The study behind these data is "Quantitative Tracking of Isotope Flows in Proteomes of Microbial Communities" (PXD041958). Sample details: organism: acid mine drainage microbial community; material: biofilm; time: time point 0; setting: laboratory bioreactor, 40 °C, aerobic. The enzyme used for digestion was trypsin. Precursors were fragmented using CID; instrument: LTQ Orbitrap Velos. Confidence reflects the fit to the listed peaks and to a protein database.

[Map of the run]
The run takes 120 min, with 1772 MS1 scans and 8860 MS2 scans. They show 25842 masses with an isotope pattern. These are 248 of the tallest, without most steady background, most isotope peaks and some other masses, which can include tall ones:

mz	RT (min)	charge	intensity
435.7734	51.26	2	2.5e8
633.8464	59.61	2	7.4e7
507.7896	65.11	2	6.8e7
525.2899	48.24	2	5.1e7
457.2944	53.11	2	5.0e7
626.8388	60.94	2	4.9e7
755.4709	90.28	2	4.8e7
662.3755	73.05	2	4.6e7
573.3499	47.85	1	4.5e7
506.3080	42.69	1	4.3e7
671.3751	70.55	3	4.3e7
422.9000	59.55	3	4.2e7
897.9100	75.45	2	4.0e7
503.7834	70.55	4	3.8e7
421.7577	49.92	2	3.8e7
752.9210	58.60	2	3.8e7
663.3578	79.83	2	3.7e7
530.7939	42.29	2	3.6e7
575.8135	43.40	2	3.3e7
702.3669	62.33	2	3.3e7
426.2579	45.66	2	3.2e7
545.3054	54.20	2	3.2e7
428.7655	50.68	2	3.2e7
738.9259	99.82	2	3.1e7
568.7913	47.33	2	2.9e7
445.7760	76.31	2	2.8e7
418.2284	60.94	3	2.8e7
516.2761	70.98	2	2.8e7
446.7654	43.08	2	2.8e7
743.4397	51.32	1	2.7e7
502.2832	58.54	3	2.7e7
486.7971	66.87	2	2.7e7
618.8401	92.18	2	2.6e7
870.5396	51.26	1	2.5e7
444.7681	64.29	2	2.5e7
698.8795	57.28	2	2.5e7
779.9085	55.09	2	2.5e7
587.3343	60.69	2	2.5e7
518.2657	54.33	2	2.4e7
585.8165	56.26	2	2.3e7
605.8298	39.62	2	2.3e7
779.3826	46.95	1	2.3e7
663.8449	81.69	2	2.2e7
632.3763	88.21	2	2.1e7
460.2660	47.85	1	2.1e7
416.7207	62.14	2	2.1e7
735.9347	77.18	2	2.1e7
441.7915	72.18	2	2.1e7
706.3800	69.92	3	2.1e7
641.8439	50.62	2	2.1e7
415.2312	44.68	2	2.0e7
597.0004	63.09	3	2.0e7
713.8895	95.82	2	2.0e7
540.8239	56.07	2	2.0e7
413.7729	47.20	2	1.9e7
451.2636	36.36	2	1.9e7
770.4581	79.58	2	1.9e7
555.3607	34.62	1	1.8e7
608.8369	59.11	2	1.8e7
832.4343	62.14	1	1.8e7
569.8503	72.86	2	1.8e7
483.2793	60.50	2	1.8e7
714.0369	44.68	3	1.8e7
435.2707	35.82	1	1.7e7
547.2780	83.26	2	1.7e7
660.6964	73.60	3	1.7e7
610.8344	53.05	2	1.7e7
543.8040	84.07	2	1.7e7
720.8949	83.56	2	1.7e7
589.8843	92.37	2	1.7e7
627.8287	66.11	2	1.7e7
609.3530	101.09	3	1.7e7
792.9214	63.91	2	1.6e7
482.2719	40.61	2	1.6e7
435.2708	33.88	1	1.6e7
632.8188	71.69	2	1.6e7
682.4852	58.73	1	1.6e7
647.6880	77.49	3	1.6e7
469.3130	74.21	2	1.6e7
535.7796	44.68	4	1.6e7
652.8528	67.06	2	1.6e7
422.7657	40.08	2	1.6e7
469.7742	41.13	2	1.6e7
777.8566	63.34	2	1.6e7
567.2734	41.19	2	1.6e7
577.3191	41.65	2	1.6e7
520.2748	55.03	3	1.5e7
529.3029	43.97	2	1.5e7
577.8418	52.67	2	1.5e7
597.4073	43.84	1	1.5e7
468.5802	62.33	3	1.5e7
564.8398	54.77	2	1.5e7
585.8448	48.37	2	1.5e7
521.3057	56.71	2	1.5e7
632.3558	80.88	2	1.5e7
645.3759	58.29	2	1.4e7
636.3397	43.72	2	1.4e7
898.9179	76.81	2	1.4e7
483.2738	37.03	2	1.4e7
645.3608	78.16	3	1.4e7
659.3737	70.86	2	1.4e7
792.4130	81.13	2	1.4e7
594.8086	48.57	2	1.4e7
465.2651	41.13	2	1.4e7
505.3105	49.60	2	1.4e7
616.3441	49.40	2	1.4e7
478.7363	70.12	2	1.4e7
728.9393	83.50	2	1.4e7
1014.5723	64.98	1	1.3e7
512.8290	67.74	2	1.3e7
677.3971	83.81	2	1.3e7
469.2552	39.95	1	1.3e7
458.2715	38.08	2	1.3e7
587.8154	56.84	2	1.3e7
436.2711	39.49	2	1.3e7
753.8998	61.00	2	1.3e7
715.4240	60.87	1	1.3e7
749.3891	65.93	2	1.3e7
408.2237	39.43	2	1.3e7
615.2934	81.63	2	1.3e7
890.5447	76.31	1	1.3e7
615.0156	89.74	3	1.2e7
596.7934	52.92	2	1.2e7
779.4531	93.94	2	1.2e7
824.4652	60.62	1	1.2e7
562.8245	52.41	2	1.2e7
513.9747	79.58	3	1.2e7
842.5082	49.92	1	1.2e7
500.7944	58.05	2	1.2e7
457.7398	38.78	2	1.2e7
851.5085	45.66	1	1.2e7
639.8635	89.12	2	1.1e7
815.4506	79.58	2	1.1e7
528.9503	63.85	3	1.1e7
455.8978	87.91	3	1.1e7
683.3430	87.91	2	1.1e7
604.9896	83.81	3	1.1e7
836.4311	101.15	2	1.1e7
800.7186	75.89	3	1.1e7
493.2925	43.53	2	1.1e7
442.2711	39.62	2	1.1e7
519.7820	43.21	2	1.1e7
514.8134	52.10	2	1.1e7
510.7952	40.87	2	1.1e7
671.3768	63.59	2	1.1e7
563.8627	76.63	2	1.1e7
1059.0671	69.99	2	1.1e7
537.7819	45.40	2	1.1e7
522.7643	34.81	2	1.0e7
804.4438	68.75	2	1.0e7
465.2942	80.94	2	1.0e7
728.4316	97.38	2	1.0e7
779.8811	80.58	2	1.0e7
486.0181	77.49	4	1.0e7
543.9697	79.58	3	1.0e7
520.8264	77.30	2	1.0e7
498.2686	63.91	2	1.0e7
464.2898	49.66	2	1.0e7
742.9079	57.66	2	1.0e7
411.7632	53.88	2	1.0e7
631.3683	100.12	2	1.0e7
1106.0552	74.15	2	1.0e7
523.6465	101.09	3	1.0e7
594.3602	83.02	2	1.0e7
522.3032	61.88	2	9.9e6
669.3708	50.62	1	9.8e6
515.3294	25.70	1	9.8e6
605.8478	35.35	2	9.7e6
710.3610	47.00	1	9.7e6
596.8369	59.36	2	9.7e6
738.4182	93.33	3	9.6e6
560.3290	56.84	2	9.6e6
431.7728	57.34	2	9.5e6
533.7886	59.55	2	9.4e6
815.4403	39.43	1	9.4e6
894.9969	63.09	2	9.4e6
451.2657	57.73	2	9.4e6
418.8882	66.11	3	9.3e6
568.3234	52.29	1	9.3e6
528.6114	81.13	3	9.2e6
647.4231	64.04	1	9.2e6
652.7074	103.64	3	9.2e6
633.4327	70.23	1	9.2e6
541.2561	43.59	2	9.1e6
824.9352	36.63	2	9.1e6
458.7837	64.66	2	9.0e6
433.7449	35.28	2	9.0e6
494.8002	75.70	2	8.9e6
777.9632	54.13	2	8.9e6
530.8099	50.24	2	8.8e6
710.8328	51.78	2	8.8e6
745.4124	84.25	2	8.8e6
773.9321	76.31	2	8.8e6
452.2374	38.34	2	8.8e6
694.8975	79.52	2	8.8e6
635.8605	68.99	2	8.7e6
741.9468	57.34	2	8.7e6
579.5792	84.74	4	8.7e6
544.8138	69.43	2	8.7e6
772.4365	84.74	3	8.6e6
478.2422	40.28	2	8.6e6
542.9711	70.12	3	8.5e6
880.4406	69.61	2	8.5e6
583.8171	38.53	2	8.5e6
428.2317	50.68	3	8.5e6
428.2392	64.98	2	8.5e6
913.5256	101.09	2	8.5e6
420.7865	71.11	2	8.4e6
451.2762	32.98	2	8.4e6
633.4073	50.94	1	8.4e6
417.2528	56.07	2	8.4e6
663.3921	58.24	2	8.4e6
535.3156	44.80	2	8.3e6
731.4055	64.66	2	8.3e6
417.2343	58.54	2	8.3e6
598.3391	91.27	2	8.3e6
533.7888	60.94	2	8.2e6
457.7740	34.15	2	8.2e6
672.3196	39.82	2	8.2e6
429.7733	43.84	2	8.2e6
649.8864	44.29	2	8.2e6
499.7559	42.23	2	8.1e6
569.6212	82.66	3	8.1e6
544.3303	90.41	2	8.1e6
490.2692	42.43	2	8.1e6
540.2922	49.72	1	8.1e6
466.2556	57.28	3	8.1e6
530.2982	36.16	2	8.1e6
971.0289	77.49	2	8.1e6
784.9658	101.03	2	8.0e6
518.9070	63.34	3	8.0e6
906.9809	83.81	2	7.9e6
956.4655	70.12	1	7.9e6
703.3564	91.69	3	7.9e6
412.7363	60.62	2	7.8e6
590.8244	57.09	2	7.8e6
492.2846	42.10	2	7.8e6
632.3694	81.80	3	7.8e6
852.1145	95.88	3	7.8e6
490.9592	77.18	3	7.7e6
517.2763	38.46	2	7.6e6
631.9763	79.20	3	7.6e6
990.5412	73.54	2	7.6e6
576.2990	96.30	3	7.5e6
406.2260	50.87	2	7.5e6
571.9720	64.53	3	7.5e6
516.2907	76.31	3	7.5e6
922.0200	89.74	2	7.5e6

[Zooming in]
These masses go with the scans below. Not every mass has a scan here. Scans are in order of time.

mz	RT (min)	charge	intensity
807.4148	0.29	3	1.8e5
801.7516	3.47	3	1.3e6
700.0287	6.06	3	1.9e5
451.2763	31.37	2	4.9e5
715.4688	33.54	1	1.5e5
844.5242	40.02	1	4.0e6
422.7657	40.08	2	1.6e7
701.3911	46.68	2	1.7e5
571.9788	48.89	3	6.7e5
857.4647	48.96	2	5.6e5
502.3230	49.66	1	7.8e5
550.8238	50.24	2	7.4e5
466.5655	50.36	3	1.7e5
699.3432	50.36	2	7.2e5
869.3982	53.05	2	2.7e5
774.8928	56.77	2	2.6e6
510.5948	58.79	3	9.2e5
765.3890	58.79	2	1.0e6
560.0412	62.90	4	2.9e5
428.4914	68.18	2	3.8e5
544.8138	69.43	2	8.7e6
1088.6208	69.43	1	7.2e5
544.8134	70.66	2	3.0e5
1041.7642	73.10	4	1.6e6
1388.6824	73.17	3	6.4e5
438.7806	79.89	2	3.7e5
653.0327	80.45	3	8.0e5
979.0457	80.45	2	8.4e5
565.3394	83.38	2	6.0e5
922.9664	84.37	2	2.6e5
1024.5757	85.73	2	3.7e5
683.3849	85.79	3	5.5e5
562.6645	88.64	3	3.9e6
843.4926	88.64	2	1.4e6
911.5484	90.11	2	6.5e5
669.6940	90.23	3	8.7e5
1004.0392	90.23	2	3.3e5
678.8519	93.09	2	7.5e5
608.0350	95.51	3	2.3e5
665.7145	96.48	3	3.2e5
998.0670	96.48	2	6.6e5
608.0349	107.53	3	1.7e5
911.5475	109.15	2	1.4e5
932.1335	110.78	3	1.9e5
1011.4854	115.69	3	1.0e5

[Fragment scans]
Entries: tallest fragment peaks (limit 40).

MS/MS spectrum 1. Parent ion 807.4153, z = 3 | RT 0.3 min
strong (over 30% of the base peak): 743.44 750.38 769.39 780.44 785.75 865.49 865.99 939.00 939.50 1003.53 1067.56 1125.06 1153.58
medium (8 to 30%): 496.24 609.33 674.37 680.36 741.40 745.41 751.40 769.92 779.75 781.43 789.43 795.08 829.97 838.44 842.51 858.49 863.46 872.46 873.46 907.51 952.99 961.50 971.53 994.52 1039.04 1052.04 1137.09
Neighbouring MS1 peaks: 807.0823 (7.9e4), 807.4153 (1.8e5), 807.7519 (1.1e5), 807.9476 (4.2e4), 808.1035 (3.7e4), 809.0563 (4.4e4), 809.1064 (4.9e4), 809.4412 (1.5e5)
Fragment matches: 863.46: y8; 780.44: y14 2+; 829.97: y15 2+ +V; 865.49: y16 2+ +A; 939.00: y17 2+ +M(ox); 1003.53: y18 2+ +E; 1039.04: y19 2+ +A; 1067.56: y20 2+ +G; 1125.06: y21 2+ +D; 750.38: y21 3+; 1153.58: y22 2+ +G; 769.39: y22 3+; 971.53: y18-CH4SO 2+; 994.52: y18-H2O 2+; 785.75: parent-CH4SO 3+; 865.99: y16 2+ iso1; 939.50: y17 2+ iso1
Leading candidate: IGDGAEM(ox)AVLELVELGESLSSKR at M+1 [90%]

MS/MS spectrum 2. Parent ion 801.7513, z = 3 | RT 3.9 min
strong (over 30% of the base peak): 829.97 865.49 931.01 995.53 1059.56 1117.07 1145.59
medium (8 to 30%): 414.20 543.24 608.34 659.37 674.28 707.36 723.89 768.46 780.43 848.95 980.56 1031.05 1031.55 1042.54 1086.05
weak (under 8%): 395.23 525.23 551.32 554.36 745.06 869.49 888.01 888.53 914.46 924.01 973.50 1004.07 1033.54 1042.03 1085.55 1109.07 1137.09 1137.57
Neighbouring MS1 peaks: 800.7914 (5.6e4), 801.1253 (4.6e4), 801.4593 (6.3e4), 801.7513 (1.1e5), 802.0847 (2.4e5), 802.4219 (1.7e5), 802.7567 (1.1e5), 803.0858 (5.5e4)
Fragment matches: 659.37: y12 2+; 723.89: y13 2+ +E; 780.43: y14 2+ +L; 829.97: y15 2+ +V; 865.49: y16 2+ +A; 931.01: y17 2+ +M; 995.53: y18 2+ +E; 1031.05: y19 2+ +A; 1059.56: y20 2+ +G; 1117.07: y21 2+ +D; 745.06: y21 3+; 1145.59: y22 2+ +G; 414.20: b5; 543.24: b6 +E; 674.28: b7 +M; 525.23: b6-H2O; 1031.55: y19 2+ iso1
Leading candidate: IGDGAEMAVLELVELGESLSSKR [99%]

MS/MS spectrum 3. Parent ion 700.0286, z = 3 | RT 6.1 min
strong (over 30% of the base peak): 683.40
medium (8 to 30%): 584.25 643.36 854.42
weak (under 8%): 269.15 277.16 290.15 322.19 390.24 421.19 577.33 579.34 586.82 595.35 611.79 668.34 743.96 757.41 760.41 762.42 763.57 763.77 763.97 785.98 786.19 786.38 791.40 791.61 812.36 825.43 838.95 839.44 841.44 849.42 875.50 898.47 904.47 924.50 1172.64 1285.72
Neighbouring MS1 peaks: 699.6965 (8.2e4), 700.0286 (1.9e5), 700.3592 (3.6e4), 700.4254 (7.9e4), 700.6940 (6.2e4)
Fragment matches: 290.15: y2 +DR; 421.19: y3 +M; 584.25: y4 +Y; 812.36: y6 +LD; 611.79: y10 2+; 668.34: y11 2+ +L; 854.42: y14 2+ +PFQ; 277.16: b2 +YL; 390.24: b3 +I; 762.42: b6 +PFQ; 875.50: b7 +L; 1172.64: b10 +PEA; 1285.72: b11 +L
Leading candidate: YLIPFQLPEALLDYMDR at M+1 [99%]

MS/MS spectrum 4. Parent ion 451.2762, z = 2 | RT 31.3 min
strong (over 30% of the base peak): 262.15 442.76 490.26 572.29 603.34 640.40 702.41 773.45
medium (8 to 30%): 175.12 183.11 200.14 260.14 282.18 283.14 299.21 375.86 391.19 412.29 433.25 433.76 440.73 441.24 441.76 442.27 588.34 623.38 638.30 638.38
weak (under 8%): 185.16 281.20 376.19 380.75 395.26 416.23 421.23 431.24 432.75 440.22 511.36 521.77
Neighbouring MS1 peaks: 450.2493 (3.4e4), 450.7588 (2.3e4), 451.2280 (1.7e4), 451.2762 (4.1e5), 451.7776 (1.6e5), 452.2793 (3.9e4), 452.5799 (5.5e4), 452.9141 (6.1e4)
Fragment matches: 175.12: y1 +R; 262.15: y2 +S; 391.19: y3 +E; 490.26: y4 +V; 603.34: y5 +I; 702.41: y6 +V; 773.45: y7 +A; 200.14: b2 +KA; 299.21: b3 +V; 412.29: b4 +I; 511.36: b5 +V; 640.40: b6 +E; 183.11: b2-NH3; 281.20: b3-H2O; 282.18: b3-NH3; 395.26: b4-NH3; 623.38: b6-NH3; 442.27: parent-H2O 2+; 442.76: parent-NH3 2+
Leading candidate: KAVIVESR [99%]

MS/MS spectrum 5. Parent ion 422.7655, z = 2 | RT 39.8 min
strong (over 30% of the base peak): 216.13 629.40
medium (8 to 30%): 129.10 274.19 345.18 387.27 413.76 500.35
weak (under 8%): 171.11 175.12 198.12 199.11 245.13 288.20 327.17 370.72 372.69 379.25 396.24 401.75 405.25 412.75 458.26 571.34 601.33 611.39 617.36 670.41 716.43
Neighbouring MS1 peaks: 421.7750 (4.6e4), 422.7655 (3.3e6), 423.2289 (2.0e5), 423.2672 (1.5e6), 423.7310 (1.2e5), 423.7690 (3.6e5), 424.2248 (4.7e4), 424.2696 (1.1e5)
Fragment matches: 175.12: y1 +R; 274.19: y2 +V; 387.27: y3 +L; 500.35: y4 +L; 629.40: y5 +E; 379.25: y6 2+ +K; 216.13: b2 +SK; 345.18: b3 +E; 458.26: b4 +L; 571.34: b5 +L; 670.41: b6 +V; 611.39: y5-H2O; 198.12: b2-H2O; 199.11: b2-NH3; 327.17: b3-H2O; 413.76: parent-H2O 2+
Leading candidate: SKELLVR [95%]

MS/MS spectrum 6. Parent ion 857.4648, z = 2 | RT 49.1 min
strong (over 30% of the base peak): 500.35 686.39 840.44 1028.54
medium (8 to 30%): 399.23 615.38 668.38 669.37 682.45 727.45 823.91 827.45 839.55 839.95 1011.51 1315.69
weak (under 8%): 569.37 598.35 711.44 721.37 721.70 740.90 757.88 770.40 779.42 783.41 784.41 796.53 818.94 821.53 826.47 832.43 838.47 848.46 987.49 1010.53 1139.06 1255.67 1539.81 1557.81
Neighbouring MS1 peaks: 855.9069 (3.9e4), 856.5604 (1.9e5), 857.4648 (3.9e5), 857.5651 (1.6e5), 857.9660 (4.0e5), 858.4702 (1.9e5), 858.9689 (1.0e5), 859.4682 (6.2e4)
Fragment matches: 686.39: y6; 987.49: y9 +EGD; 1315.69: y12 +SIK; 1557.81: y14 +IE; 779.42: y14 2+; 399.23: b3 +RIE; 727.45: b6 +SIK; 1028.54: b9 +EGD; 1255.67: b11 +QV; 1539.81: b14 +LGN; 770.40: b14 2+; 669.37: y6-NH3; 783.41: y7-H2O; 840.44: y8-H2O; 838.47: b7-H2O; 1010.53: b9-H2O; 1011.51: b9-NH3; 848.46: parent-H2O 2+
Leading candidate: RIESIKEGDQVLGNR [90%]

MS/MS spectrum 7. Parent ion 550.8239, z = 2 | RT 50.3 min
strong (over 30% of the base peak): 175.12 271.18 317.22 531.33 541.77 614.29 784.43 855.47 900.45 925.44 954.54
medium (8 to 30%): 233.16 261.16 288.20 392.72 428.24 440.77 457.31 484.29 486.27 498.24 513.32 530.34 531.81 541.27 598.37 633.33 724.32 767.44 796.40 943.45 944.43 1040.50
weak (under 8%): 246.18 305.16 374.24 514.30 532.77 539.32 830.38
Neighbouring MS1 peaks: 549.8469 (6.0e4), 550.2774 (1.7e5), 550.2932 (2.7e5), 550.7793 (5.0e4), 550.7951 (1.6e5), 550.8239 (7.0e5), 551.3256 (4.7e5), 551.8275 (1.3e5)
Fragment matches: 246.18: y2 +VK; 317.22: y3 +A; 598.37: b6; 784.43: b8 +AD; 392.72: b8 2+; 855.47: b9 +A; 428.24: b9 2+; 954.54: b10 +V
Leading candidate: RGVTALADAVK [55%]

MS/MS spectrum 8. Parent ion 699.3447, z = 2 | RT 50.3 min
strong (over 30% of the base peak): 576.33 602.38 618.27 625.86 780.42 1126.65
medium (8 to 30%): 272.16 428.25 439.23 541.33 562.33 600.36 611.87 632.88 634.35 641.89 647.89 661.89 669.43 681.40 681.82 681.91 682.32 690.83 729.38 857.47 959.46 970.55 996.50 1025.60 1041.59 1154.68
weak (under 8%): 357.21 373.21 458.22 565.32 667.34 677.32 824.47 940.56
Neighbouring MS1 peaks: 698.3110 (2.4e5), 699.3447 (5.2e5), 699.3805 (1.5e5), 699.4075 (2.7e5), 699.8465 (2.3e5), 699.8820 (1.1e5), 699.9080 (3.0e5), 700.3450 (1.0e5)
Fragment matches: 439.23: y3 +YTR; 667.34: y5 +VE; 780.42: y6 +I; 996.50: y8 +TD; 618.27: b5; 959.46: b8 +IVE; 690.83: parent-NH3 2+
Leading candidate: MNRTDIVEYTR [90%]

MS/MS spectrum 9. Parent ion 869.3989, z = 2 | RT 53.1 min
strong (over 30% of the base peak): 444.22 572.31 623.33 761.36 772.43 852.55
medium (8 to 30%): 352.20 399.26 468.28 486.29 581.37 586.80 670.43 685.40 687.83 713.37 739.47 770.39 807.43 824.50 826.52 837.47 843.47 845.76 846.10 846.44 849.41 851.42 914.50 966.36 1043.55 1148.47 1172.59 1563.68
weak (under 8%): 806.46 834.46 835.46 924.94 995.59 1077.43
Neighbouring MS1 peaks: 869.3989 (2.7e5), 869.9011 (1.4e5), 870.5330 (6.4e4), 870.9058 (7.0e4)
Fragment matches: 444.22: y4; 572.31: y5 +K; 685.40: y6 +L; 772.43: y7 +S; 843.47: y8 +A; 914.50: y9 +A; 1043.55: y10 +E; 1172.59: y11 +E; 586.80: y11 2+; 687.83: y13 2+ +SD; 761.36: y14 2+ +F; 966.36: b9; 1563.68: b15; 1148.47: b11-H2O
Leading candidate: SEFSDEEAASLKPGDR [99%]

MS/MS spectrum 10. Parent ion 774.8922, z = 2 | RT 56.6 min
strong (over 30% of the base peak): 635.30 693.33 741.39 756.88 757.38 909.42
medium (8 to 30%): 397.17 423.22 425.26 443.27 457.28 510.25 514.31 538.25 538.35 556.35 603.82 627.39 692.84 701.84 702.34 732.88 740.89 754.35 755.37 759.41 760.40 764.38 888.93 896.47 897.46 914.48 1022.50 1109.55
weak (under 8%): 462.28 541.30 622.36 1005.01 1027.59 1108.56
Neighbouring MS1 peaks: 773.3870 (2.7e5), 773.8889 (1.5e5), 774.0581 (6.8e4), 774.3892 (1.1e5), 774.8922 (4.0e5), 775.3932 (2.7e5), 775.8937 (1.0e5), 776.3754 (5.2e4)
Fragment matches: 425.26: y3 +HIR; 538.35: y4 +L; 1027.59: y9; 514.31: y9 2+; 741.39: parent-CH4SO 2+; 764.38: parent-H2O 2+
Leading candidate: M(ox)ENQTSTSLLHIR at M+3 [55%]

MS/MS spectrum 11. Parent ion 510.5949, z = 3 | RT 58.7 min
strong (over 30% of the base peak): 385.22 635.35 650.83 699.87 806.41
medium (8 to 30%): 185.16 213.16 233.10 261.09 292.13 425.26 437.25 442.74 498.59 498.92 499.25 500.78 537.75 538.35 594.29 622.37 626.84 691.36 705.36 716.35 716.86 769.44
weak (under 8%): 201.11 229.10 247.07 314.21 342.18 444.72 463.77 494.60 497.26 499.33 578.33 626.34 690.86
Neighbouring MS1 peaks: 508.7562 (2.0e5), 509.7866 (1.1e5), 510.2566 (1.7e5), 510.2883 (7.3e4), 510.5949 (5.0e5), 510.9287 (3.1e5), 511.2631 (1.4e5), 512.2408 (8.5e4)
Fragment matches: 425.26: y3 +HIR; 538.35: y4 +L; 463.77: y8 2+; 578.33: y10 2+ +QT; 635.35: y11 2+ +N; 699.87: y12 2+ +E; 261.09: b2 +ME; 626.34: y11-H2O 2+; 626.84: y11-NH3 2+; 690.86: y12-H2O 2+; 691.36: y12-NH3 2+; 233.10: a2; 314.21: int. SLL
Leading candidate: MENQTSTSLLHIR [99%]

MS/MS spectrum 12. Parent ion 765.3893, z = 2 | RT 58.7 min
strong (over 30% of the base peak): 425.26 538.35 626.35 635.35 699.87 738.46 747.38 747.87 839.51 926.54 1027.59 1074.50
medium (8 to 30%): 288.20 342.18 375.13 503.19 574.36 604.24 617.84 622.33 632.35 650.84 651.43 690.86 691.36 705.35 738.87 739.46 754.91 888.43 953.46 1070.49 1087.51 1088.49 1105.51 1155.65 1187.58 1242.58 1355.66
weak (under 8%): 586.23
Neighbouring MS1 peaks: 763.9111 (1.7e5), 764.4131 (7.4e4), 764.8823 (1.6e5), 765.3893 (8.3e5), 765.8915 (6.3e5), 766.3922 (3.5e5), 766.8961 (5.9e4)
The same neutral mass as scan 11, in a different charge state and at about the same time. Recurring here: that scan's y3, y4, y11 2+ and y12 2+.
Fragment matches: 288.20: y2 +IR; 425.26: y3 +H; 538.35: y4 +L; 651.43: y5 +L; 738.46: y6 +S; 839.51: y7 +T; 926.54: y8 +S; 1027.59: y9 +T; 1155.65: y10 +Q; 635.35: y11 2+ +N; 699.87: y12 2+ +E; 375.13: b3 +MEN; 503.19: b4 +Q; 604.24: b5 +T; 1105.51: b10; 1242.58: b11 +H; 1355.66: b12 +I; 626.35: y11-H2O 2+; 690.86: y12-H2O 2+; 691.36: y12-NH3 2+; 586.23: b5-H2O; 1087.51: b10-H2O; 1088.49: b10-NH3
Leading candidate: MENQTSTSLLHIR [99%]

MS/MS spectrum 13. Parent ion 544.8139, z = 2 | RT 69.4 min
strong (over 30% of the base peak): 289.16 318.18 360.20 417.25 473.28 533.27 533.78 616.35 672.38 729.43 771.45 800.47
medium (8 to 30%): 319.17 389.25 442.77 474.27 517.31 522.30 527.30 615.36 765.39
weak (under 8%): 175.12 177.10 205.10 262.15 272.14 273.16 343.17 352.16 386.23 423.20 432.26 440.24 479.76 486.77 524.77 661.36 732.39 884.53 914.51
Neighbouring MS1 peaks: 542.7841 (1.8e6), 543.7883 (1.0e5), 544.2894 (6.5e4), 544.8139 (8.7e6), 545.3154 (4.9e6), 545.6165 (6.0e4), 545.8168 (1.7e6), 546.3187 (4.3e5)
Fragment matches: 175.12: y1 +R; 289.16: y2 +N; 360.20: y3 +A; 473.28: y4 +L; 615.36: y6 +AA; 672.38: y7 +G; 771.45: y8 +V; 386.23: y8 2+; 884.53: y9 +I; 442.77: y9 2+; 205.10: b2 +GF; 318.18: b3 +I; 417.25: b4 +V; 474.27: b5 +G; 616.35: b7 +AA; 729.43: b8 +L; 800.47: b9 +A; 914.51: b10 +N; 272.14: y2-NH3; 343.17: y3-NH3; 527.30: b6-H2O; 177.10: a2; 389.25: a4
Leading candidate: GFIVGAALANR [99%]

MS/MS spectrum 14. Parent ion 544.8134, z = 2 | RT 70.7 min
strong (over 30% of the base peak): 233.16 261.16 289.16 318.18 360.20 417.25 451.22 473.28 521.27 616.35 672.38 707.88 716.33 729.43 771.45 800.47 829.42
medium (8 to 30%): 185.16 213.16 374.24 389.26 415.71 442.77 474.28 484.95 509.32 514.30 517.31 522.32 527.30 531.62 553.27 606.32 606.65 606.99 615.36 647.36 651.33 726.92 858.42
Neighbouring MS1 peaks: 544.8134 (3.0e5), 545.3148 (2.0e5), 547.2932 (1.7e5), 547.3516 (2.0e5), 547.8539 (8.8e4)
The same precursor as scan 13. Shared peaks include scan 13's b9, y2, y3, y4, y6, y7, y8 and y9 2+.
Fragment matches: 289.16: y2 +NR; 360.20: y3 +A; 473.28: y4 +L; 615.36: y6 +AA; 672.38: y7 +G; 771.45: y8 +V; 442.77: y9 2+ +I; 318.18: b3 +GFI; 417.25: b4 +V; 474.28: b5 +G; 616.35: b7 +AA; 729.43: b8 +L; 800.47: b9 +A; 527.30: b6-H2O; 389.26: a4; 185.16: int. IV-CO; 213.16: int. IV; 233.16: int. FI-CO; 261.16: int. FI
Leading candidate: GFIVGAALANR [99%]

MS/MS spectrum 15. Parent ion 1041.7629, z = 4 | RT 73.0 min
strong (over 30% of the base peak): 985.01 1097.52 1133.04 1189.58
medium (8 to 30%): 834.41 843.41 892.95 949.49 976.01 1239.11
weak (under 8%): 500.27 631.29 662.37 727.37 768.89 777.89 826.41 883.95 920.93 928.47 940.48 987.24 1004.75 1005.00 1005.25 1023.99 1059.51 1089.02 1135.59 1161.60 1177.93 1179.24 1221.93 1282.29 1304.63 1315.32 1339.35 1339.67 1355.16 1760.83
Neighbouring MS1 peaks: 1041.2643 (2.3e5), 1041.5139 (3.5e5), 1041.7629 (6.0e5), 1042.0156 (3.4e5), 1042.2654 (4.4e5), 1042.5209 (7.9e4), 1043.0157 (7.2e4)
Fragment matches: 631.29: y6; 920.93: y17 2+; 1097.52: y21 2+; 1133.04: y22 2+ +A; 1189.58: y23 2+ +L; 1239.11: y24 2+ +V; 826.41: y24 3+; 1304.63: y25 2+ +M; 1355.16: y26 2+ +T; 500.27: b5; 727.37: b14 2+; 777.89: b15 2+ +T; 843.41: b16 2+ +M; 892.95: b17 2+ +V; 949.49: b18 2+ +L; 985.01: b19 2+ +A; 1161.60: b23 2+; 1177.93: b34 3+; 1282.29: b37 3+ +PSE; 1315.32: b38 3+ +V; 768.89: b15-H2O 2+; 834.41: b16-H2O 2+; 883.95: b17-H2O 2+; 940.48: b18-H2O 2+; 976.01: b19-H2O 2+
Leading candidate: AIVESPPKLEGSNMTMVLAPANAPTRPAGKDEEEPSEVAE at M+2 [90%]

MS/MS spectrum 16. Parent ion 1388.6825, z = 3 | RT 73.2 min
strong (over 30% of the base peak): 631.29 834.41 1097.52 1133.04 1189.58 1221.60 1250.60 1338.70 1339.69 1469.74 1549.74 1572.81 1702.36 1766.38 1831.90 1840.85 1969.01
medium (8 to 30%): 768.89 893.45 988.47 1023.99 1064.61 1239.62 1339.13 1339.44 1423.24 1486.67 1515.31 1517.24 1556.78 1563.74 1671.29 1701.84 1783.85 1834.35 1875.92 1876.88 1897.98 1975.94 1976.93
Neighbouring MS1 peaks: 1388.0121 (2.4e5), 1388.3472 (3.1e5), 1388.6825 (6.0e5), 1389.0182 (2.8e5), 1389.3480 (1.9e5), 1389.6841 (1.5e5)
Fragment matches: 631.29: y6; 1486.67: y14; 1840.85: y17 +PTR; 1097.52: y21 2+; 1133.04: y22 2+ +A; 1189.58: y23 2+ +L; 1549.74: y30 2+; 1831.90: y35 2+; 1064.61: b10; 1897.98: b18; 1969.01: b19 +A; 1338.70: b26 2+; 1515.31: b30 2+; 1572.81: b31 2+ +D; 1701.84: b33 2+ +EE; 1766.38: b34 2+ +E; 768.89: b15-H2O 2+; 834.41: b16-H2O 2+
Leading candidate: AIVESPPKLEGSNMTMVLAPANAPTRPAGKDEEEPSEVAE at M+2 [90%]

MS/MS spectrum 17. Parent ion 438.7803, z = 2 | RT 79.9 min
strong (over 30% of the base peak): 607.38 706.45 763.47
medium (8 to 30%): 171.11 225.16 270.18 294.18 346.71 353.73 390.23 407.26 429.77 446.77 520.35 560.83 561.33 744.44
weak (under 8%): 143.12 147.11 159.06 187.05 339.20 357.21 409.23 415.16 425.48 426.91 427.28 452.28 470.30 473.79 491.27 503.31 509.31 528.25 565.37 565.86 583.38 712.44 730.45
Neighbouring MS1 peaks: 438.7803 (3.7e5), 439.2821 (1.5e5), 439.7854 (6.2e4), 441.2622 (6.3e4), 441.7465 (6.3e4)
Fragment matches: 147.11: y1 +K; 294.18: y2 +F; 407.26: y3 +I; 520.35: y4 +I; 607.38: y5 +S; 706.45: y6 +V; 353.73: y6 2+; 763.47: y7 +G; 171.11: b2 +LG; 270.18: b3 +V; 357.21: b4 +S; 470.30: b5 +I; 583.38: b6 +I; 730.45: b7 +F; 339.20: b4-H2O; 452.28: b5-H2O; 565.37: b6-H2O; 712.44: b7-H2O; 143.12: a2; 429.77: parent-H2O 2+
Leading candidate: LGVSIIFK [50%]; else LGVSILFK [50%]

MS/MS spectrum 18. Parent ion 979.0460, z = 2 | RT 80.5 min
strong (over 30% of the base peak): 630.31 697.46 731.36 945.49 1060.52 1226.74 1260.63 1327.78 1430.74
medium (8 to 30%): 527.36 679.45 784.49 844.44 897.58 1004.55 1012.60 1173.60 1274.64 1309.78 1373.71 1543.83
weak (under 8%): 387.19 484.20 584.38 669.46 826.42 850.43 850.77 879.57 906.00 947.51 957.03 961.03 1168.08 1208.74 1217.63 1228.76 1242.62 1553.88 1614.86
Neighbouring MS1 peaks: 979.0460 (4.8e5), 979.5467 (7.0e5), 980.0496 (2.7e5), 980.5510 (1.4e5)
Fragment matches: 630.31: y5; 731.36: y6 +T; 844.44: y7 +L; 945.49: y8 +T; 1060.52: y9 +D; 1173.60: y10 +I; 1260.63: y11 +S; 1373.71: y12 +I; 1430.74: y13 +G; 1543.83: y14 +L; 1614.86: y15 +A; 527.36: b5; 584.38: b6 +G; 697.46: b7 +I; 784.49: b8 +S; 897.58: b9 +I; 1012.60: b10 +D; 1226.74: b12 +TL; 1327.78: b13 +T; 1553.88: b15 +PE; 906.00: b17 2+ +QE; 387.19: y3-NH3; 1242.62: y11-H2O; 679.45: b7-H2O; 879.57: b9-H2O; 1208.74: b12-H2O; 1309.78: b13-H2O; 669.46: a7; 484.20: int. PEQE
Leading candidate: KLTALGISIDTLTPEQEK [99%]

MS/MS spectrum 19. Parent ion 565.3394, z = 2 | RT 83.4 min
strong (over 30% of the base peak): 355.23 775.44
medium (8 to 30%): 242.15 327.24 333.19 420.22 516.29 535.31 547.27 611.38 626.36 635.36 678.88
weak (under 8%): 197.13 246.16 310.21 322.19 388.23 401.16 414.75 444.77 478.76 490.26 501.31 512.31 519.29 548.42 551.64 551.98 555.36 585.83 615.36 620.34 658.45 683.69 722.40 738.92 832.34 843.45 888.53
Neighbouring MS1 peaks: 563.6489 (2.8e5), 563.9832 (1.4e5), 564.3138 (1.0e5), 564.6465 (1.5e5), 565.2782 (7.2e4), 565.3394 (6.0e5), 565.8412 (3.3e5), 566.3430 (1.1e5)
Fragment matches: 322.19: y2 +FR; 775.44: y7; 388.23: y7 2+; 888.53: y8 +L; 444.77: y8 2+; 501.31: y9 2+ +L; 242.15: b3 +GAL; 355.23: b4 +L; 327.24: a4
Leading candidate: GALLPATAIFR [90%]

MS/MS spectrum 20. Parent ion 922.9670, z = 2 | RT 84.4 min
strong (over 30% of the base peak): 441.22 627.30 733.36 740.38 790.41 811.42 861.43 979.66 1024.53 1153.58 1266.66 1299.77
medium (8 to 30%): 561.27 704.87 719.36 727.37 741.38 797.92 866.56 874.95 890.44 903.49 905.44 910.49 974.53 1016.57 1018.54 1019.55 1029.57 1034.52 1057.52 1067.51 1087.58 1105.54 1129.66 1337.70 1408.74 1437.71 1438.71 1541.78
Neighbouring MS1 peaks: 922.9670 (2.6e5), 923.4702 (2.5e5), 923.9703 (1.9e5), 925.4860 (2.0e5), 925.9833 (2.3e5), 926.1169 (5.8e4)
Fragment matches: 441.22: y3 +HER; 627.30: y4 +W; 740.38: y5 +L; 811.42: y6 +A; 910.49: y7 +V; 1024.53: y8 +N; 1153.58: y9 +E; 1266.66: y10 +L; 1337.70: y11 +A; 1408.74: y12 +A; 704.87: y12 2+; 797.92: y14 2+ +SV; 1034.52: b10; 1105.54: b11 +A; 1541.78: b14 +LWH; 561.27: b6-H2O
Leading candidate: SYSVAALENVALWHER [99%]

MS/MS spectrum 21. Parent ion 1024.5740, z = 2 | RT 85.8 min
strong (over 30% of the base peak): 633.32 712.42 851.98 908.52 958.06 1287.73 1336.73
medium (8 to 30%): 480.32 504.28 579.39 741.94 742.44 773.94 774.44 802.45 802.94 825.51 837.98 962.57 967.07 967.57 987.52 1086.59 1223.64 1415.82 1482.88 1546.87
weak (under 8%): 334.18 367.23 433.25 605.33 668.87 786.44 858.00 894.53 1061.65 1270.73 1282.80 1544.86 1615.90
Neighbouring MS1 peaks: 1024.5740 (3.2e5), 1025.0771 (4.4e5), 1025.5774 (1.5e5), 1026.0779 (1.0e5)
Fragment matches: 712.42: y7; 825.51: y8 +L; 962.57: y9 +H; 1287.73: y12 +PEV; 1415.82: y13 +K; 1544.86: y14 +E; 1615.90: y15 +A; 858.00: y16 2+ +V; 334.18: b3 +GYI; 433.25: b4 +V; 504.28: b5 +A; 633.32: b6 +E; 987.52: b9 +KPE; 1086.59: b10 +V; 1223.64: b11 +H; 1336.73: b12 +L; 668.87: b12 2+; 1546.87: b14 +PI; 773.94: b14 2+; 802.45: b15 2+ +G; 851.98: b16 2+ +V; 908.52: b17 2+ +I; 958.06: b18 2+ +V; 605.33: a6; 367.23: int. PIGV; 480.32: int. PIGVI; 579.39: int. PIGVIV; 774.44: b14 2+ iso1; 802.94: b15 2+ iso1
Leading candidate: GYIVAEKPEVHLPIGVIVD [99%]

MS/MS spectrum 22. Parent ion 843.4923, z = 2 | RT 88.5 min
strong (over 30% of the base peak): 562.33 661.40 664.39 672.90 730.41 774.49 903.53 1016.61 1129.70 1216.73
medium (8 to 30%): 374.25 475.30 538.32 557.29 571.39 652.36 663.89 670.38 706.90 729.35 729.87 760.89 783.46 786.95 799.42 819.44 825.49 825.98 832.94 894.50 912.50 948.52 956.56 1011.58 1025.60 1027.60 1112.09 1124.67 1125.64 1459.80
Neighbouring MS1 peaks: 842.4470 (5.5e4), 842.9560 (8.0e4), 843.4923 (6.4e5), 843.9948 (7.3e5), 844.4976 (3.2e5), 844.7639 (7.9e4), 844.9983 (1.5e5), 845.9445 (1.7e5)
Fragment matches: 374.25: y3 +AKR; 475.30: y4 +T; 562.33: y5 +S; 661.40: y6 +V; 774.49: y7 +I; 903.53: y8 +E; 1016.61: y9 +L; 1129.70: y10 +L; 1216.73: y11 +S; 672.90: y12 2+ +Q; 1459.80: y13 +D; 730.41: y13 2+; 786.95: y14 2+ +L; 557.29: b5; 670.38: b6 +L; 783.46: b7 +L; 912.50: b8 +E; 1025.60: b9 +I; 1124.67: b10 +V; 663.89: y12-H2O 2+; 664.39: y12-NH3 2+; 652.36: b6-H2O; 894.50: b8-H2O
Leading candidate: LLDQSLLEIVSTAKR [99%]

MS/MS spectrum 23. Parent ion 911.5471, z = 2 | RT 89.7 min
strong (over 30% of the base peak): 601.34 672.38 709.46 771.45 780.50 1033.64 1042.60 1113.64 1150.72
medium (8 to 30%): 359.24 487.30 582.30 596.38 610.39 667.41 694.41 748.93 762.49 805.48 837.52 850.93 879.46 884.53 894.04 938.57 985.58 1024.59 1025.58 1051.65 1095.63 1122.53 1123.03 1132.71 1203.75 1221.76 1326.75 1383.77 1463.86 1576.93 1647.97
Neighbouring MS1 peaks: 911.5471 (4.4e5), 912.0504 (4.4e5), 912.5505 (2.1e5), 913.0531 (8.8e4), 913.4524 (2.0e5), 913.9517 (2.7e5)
Fragment matches: 359.24: y3 +LAR; 487.30: y4 +Q; 601.34: y5 +N; 672.38: y6 +A; 771.45: y7 +V; 884.53: y8 +I; 985.58: y9 +T; 1042.60: y10 +G; 1113.64: y11 +A; 1326.75: y14 +GGV; 1383.77: y15 +G; 748.93: y16 2+ +L; 805.48: y17 2+ +I; 610.39: b7; 709.46: b8 +V; 780.50: b9 +A; 837.52: b10 +G; 938.57: b11 +T; 1051.65: b12 +I; 1150.72: b13 +V; 1221.76: b14 +A; 1463.86: b16 +NQ; 1576.93: b17 +L; 1647.97: b18 +A; 1024.59: y10-H2O; 1095.63: y11-H2O; 762.49: b9-H2O; 1033.64: b12-H2O; 1132.71: b13-H2O; 1203.75: b14-H2O
Leading candidate: IVILGGGVAGTIVANQLAR [99%]

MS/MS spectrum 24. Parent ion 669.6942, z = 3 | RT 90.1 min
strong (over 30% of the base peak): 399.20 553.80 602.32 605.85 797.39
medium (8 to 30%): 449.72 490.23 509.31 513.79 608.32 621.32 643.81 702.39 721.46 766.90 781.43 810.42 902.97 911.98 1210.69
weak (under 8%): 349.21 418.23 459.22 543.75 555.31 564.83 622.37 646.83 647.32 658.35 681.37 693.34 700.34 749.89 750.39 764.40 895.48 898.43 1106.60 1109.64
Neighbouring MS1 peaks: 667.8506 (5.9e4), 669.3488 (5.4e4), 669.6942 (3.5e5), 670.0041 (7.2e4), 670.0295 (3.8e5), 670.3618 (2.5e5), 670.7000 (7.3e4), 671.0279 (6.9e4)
Fragment matches: 700.34: y7; 797.39: y8 +P; 399.20: y8 2+; 898.43: y9 +T; 449.72: y9 2+; 543.75: y11 2+ +GM; 643.81: y13 2+ +SL; 693.34: y14 2+ +V; 749.89: y15 2+ +L; 911.98: y19 2+; 608.32: y19 3+; 509.31: b6; 721.46: b8 +LV; 1109.64: b12; 1210.69: b13 +T; 902.97: y19-H2O 2+; 750.39: y15 2+ iso1
Leading candidate: LAPGGILVSLGMTPPEGNGAR [90%]

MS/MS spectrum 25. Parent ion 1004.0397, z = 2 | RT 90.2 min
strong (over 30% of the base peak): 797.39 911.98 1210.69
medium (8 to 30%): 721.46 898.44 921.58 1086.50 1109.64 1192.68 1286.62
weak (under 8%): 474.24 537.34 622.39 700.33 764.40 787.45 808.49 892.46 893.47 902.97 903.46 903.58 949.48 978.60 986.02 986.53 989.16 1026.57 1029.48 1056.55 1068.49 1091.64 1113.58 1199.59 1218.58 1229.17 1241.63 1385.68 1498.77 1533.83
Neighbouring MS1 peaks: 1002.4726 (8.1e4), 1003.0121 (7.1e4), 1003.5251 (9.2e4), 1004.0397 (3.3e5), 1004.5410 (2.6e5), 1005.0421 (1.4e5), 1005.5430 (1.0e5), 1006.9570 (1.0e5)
The same neutral mass as scan 24, at another charge and at about the same time. The peaks in common include that scan's b8, b12, b13, y7, y8, y9 and y19 2+.
Fragment matches: 474.24: y5; 700.33: y7 +PE; 797.39: y8 +P; 898.44: y9 +T; 1029.48: y10 +M; 1086.50: y11 +G; 1199.59: y12 +L; 1286.62: y13 +S; 1385.68: y14 +V; 1498.77: y15 +L; 911.98: y19 2+; 622.39: b7; 721.46: b8 +V; 808.49: b9 +S; 921.58: b10 +L; 978.60: b11 +G; 1109.64: b12 +M; 1210.69: b13 +T; 1533.83: b16 +PPE; 1068.49: y11-H2O; 902.97: y19-H2O 2+; 903.46: y19-NH3 2+; 1091.64: b12-H2O; 1192.68: b13-H2O; 537.34: int. PGGILV
Leading candidate: LAPGGILVSLGMTPPEGNGAR [99%]

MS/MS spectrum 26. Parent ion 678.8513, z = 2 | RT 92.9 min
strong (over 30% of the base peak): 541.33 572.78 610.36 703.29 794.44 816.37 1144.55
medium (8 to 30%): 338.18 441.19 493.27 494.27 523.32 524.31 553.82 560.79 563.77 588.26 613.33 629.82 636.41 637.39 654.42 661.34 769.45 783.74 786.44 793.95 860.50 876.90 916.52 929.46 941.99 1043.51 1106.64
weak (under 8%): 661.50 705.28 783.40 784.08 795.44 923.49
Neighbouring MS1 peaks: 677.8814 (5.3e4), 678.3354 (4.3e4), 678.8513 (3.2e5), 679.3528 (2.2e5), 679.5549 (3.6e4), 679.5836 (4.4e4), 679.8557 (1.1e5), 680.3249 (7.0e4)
Fragment matches: 338.18: y2 +YR; 441.19: y3 +C; 588.26: y4 +F; 703.29: y5 +D; 816.37: y6 +I; 929.46: y7 +L; 1043.51: y8 +N; 1144.55: y9 +T; 572.78: y9 2+; 541.33: b5; 654.42: b6 +I; 769.45: b7 +D; 916.52: b8 +F; 563.77: y9-H2O 2+; 523.32: b5-H2O; 524.31: b5-NH3; 636.41: b6-H2O; 637.39: b6-NH3
Leading candidate: VLTNLIDFCYR [99%]

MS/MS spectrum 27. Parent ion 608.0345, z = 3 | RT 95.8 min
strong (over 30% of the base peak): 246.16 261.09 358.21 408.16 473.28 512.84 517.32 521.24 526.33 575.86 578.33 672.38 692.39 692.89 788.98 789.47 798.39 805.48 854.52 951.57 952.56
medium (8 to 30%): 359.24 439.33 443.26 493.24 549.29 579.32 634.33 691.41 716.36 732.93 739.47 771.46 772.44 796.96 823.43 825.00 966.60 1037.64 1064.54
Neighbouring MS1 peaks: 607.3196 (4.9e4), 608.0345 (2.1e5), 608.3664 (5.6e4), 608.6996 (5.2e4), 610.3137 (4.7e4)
The same neutral mass as scan 23, at another charge, but 6 min later. Shared peaks include that scan's y3, y6, y7 and y17 2+.
Fragment matches: 246.16: y2 +AR; 359.24: y3 +L; 672.38: y6 +ANQ; 771.46: y7 +V; 692.39: y15 2+; 805.48: y17 2+ +IL; 439.33: b4; 796.96: y17-NH3 2+
Leading candidate: IVILGGGVAGTIVANQLAR [90%]

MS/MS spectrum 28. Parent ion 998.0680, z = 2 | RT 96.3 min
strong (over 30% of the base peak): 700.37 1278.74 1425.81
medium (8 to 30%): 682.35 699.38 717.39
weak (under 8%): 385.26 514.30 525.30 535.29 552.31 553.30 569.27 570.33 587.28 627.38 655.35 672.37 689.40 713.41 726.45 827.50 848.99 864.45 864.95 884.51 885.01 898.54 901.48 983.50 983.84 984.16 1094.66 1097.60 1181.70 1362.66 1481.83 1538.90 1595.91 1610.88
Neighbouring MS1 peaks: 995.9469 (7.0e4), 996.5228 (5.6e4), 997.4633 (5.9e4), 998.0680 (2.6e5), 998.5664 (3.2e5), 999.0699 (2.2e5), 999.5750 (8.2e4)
Fragment matches: 385.26: y3 +PLR; 514.30: y4 +E; 627.38: y5 +I; 726.45: y6 +V; 827.50: y7 +T; 898.54: y8 +A; 1094.66: y10 +PV; 1181.70: y11 +S; 1278.74: y12 +P; 1425.81: y13 +F; 713.41: y13 2+; 1538.90: y14 +L; 1595.91: y15 +G; 848.99: y16 2+ +T; 884.51: y17 2+ +A; 570.33: b6; 717.39: b7 +F; 901.48: b9 +PS; 1097.60: b11 +PV; 1481.83: b15; 1610.88: b16 +E; 552.31: b6-H2O; 553.30: b6-NH3; 699.38: b7-H2O; 700.37: b7-NH3; 689.40: a7; 885.01: y17 2+ iso1
Leading candidate: LNATGLFPSPVATVIEPLR [99%]

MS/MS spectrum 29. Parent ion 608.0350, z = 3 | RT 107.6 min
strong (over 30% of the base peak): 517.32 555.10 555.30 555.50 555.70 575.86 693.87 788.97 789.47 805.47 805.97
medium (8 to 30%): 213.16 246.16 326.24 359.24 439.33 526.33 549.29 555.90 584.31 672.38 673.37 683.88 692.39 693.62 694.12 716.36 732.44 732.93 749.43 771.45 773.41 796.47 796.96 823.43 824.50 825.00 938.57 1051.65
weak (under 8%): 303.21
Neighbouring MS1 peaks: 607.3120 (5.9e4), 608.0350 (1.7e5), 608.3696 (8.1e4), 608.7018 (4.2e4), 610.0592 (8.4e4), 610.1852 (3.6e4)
The same precursor as scan 27, but 12 min later. Shared peaks include that scan's b4, y2, y3, y6, y7, y15 2+ and y17 2+.
Fragment matches: 246.16: y2 +AR; 359.24: y3 +L; 672.38: y6 +ANQ; 771.45: y7 +V; 692.39: y15 2+; 805.47: y17 2+ +IL; 213.16: b2 +IV; 326.24: b3 +I; 439.33: b4 +L; 938.57: b11; 1051.65: b12 +I; 584.31: y5-NH3; 683.88: y15-NH3 2+; 796.47: y17-H2O 2+; 796.96: y17-NH3 2+; 805.97: y17 2+ iso1
Leading candidate: IVILGGGVAGTIVANQLAR [90%]

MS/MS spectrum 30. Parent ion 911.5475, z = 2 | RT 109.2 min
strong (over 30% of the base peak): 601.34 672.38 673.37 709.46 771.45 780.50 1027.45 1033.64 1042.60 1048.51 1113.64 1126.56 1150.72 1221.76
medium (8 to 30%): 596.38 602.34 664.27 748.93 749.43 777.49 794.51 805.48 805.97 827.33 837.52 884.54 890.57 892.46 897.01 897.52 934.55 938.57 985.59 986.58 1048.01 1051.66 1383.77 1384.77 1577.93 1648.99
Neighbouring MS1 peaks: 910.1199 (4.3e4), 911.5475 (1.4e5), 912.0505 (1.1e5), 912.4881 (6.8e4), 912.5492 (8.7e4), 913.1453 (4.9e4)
Same precursor as scan 23, but 19 min later. The peaks in common include scan 23's y7, y8, y9, y10, y11, y15, y16 2+ and y17 2+.
Fragment matches: 601.34: y5; 672.38: y6 +A; 771.45: y7 +V; 884.54: y8 +I; 985.59: y9 +T; 1042.60: y10 +G; 1113.64: y11 +A; 1383.77: y15; 748.93: y16 2+ +L; 805.48: y17 2+ +I; 709.46: b8; 780.50: b9 +A; 837.52: b10 +G; 938.57: b11 +T; 1051.66: b12 +I; 1150.72: b13 +V; 1221.76: b14 +A; 1033.64: b12-H2O; 749.43: y16 2+ iso1; 805.97: y17 2+ iso1; 1384.77: y15 iso1
Leading candidate: IVILGGGVAGTIVANQLAR [99%]

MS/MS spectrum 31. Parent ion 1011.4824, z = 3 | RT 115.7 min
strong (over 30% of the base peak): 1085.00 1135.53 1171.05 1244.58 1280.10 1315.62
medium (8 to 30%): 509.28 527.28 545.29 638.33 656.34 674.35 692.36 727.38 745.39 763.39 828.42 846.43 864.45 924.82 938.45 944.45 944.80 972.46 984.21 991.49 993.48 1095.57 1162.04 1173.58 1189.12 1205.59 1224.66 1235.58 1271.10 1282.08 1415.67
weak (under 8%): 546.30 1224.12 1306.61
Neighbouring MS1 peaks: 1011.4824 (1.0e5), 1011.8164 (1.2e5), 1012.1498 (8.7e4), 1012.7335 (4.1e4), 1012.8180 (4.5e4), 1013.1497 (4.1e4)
Fragment matches: 993.48: y8; 1085.00: y17 2+; 1135.53: y18 2+ +T; 1171.05: y19 2+ +A; 1244.58: y20 2+ +F; 1280.10: y21 2+ +A; 1315.62: y22 2+ +A; 1415.67: y24 2+ +SL; 545.29: b6; 692.36: b7 +F; 763.39: b8 +A; 864.45: b9 +T; 1162.04: y19-H2O 2+; 1235.58: y20-H2O 2+; 1271.10: y21-H2O 2+; 1306.61: y22-H2O 2+; 527.28: b6-H2O; 674.35: b7-H2O; 745.39: b8-H2O; 846.43: b9-H2O
Leading candidate: TTSLAAFATPELQEM(ox)FREWMESLEAK [70%]; else TTSLAAFATPELQEMFREWM(ox)ESLEAK [20%]

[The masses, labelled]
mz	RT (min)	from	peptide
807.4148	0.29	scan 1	IGDGAEM(ox)AVLELVELGESLSSKR at M+1
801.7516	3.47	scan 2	IGDGAEMAVLELVELGESLSSKR
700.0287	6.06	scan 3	YLIPFQLPEALLDYMDR at M+1
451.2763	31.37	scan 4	KAVIVESR
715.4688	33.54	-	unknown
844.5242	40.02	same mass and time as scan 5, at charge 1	SKELLVR
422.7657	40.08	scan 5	SKELLVR
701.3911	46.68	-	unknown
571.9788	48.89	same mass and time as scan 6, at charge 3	RIESIKEGDQVLGNR
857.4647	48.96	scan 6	RIESIKEGDQVLGNR
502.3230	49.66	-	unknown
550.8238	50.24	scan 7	RGVTALADAVK (uncertain)
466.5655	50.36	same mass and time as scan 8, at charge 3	MNRTDIVEYTR
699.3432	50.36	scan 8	MNRTDIVEYTR
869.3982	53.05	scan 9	SEFSDEEAASLKPGDR
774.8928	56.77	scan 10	M(ox)ENQTSTSLLHIR at M+3 (uncertain)
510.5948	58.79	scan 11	MENQTSTSLLHIR
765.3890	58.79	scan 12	MENQTSTSLLHIR
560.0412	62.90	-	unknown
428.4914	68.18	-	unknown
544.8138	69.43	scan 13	GFIVGAALANR
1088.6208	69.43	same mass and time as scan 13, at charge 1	GFIVGAALANR
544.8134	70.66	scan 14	GFIVGAALANR
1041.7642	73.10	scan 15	AIVESPPKLEGSNMTMVLAPANAPTRPAGKDEEEPSEVAE at M+2
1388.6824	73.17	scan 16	AIVESPPKLEGSNMTMVLAPANAPTRPAGKDEEEPSEVAE at M+2
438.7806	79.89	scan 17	LGVSIIFK (I or L uncertain)
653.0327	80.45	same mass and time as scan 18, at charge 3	KLTALGISIDTLTPEQEK
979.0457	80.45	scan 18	KLTALGISIDTLTPEQEK
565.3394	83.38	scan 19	GALLPATAIFR
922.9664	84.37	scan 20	SYSVAALENVALWHER
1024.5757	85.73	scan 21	GYIVAEKPEVHLPIGVIVD
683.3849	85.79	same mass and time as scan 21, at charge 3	GYIVAEKPEVHLPIGVIVD
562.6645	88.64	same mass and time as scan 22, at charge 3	LLDQSLLEIVSTAKR
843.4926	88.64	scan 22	LLDQSLLEIVSTAKR
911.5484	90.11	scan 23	IVILGGGVAGTIVANQLAR
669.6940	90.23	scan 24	LAPGGILVSLGMTPPEGNGAR
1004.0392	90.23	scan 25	LAPGGILVSLGMTPPEGNGAR
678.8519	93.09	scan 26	VLTNLIDFCYR
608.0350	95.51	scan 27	IVILGGGVAGTIVANQLAR
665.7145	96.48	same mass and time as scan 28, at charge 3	LNATGLFPSPVATVIEPLR
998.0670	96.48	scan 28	LNATGLFPSPVATVIEPLR
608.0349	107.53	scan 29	IVILGGGVAGTIVANQLAR
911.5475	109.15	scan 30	IVILGGGVAGTIVANQLAR
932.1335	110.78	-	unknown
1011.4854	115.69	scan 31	TTSLAAFATPELQEM(ox)FREWMESLEAK (site uncertain)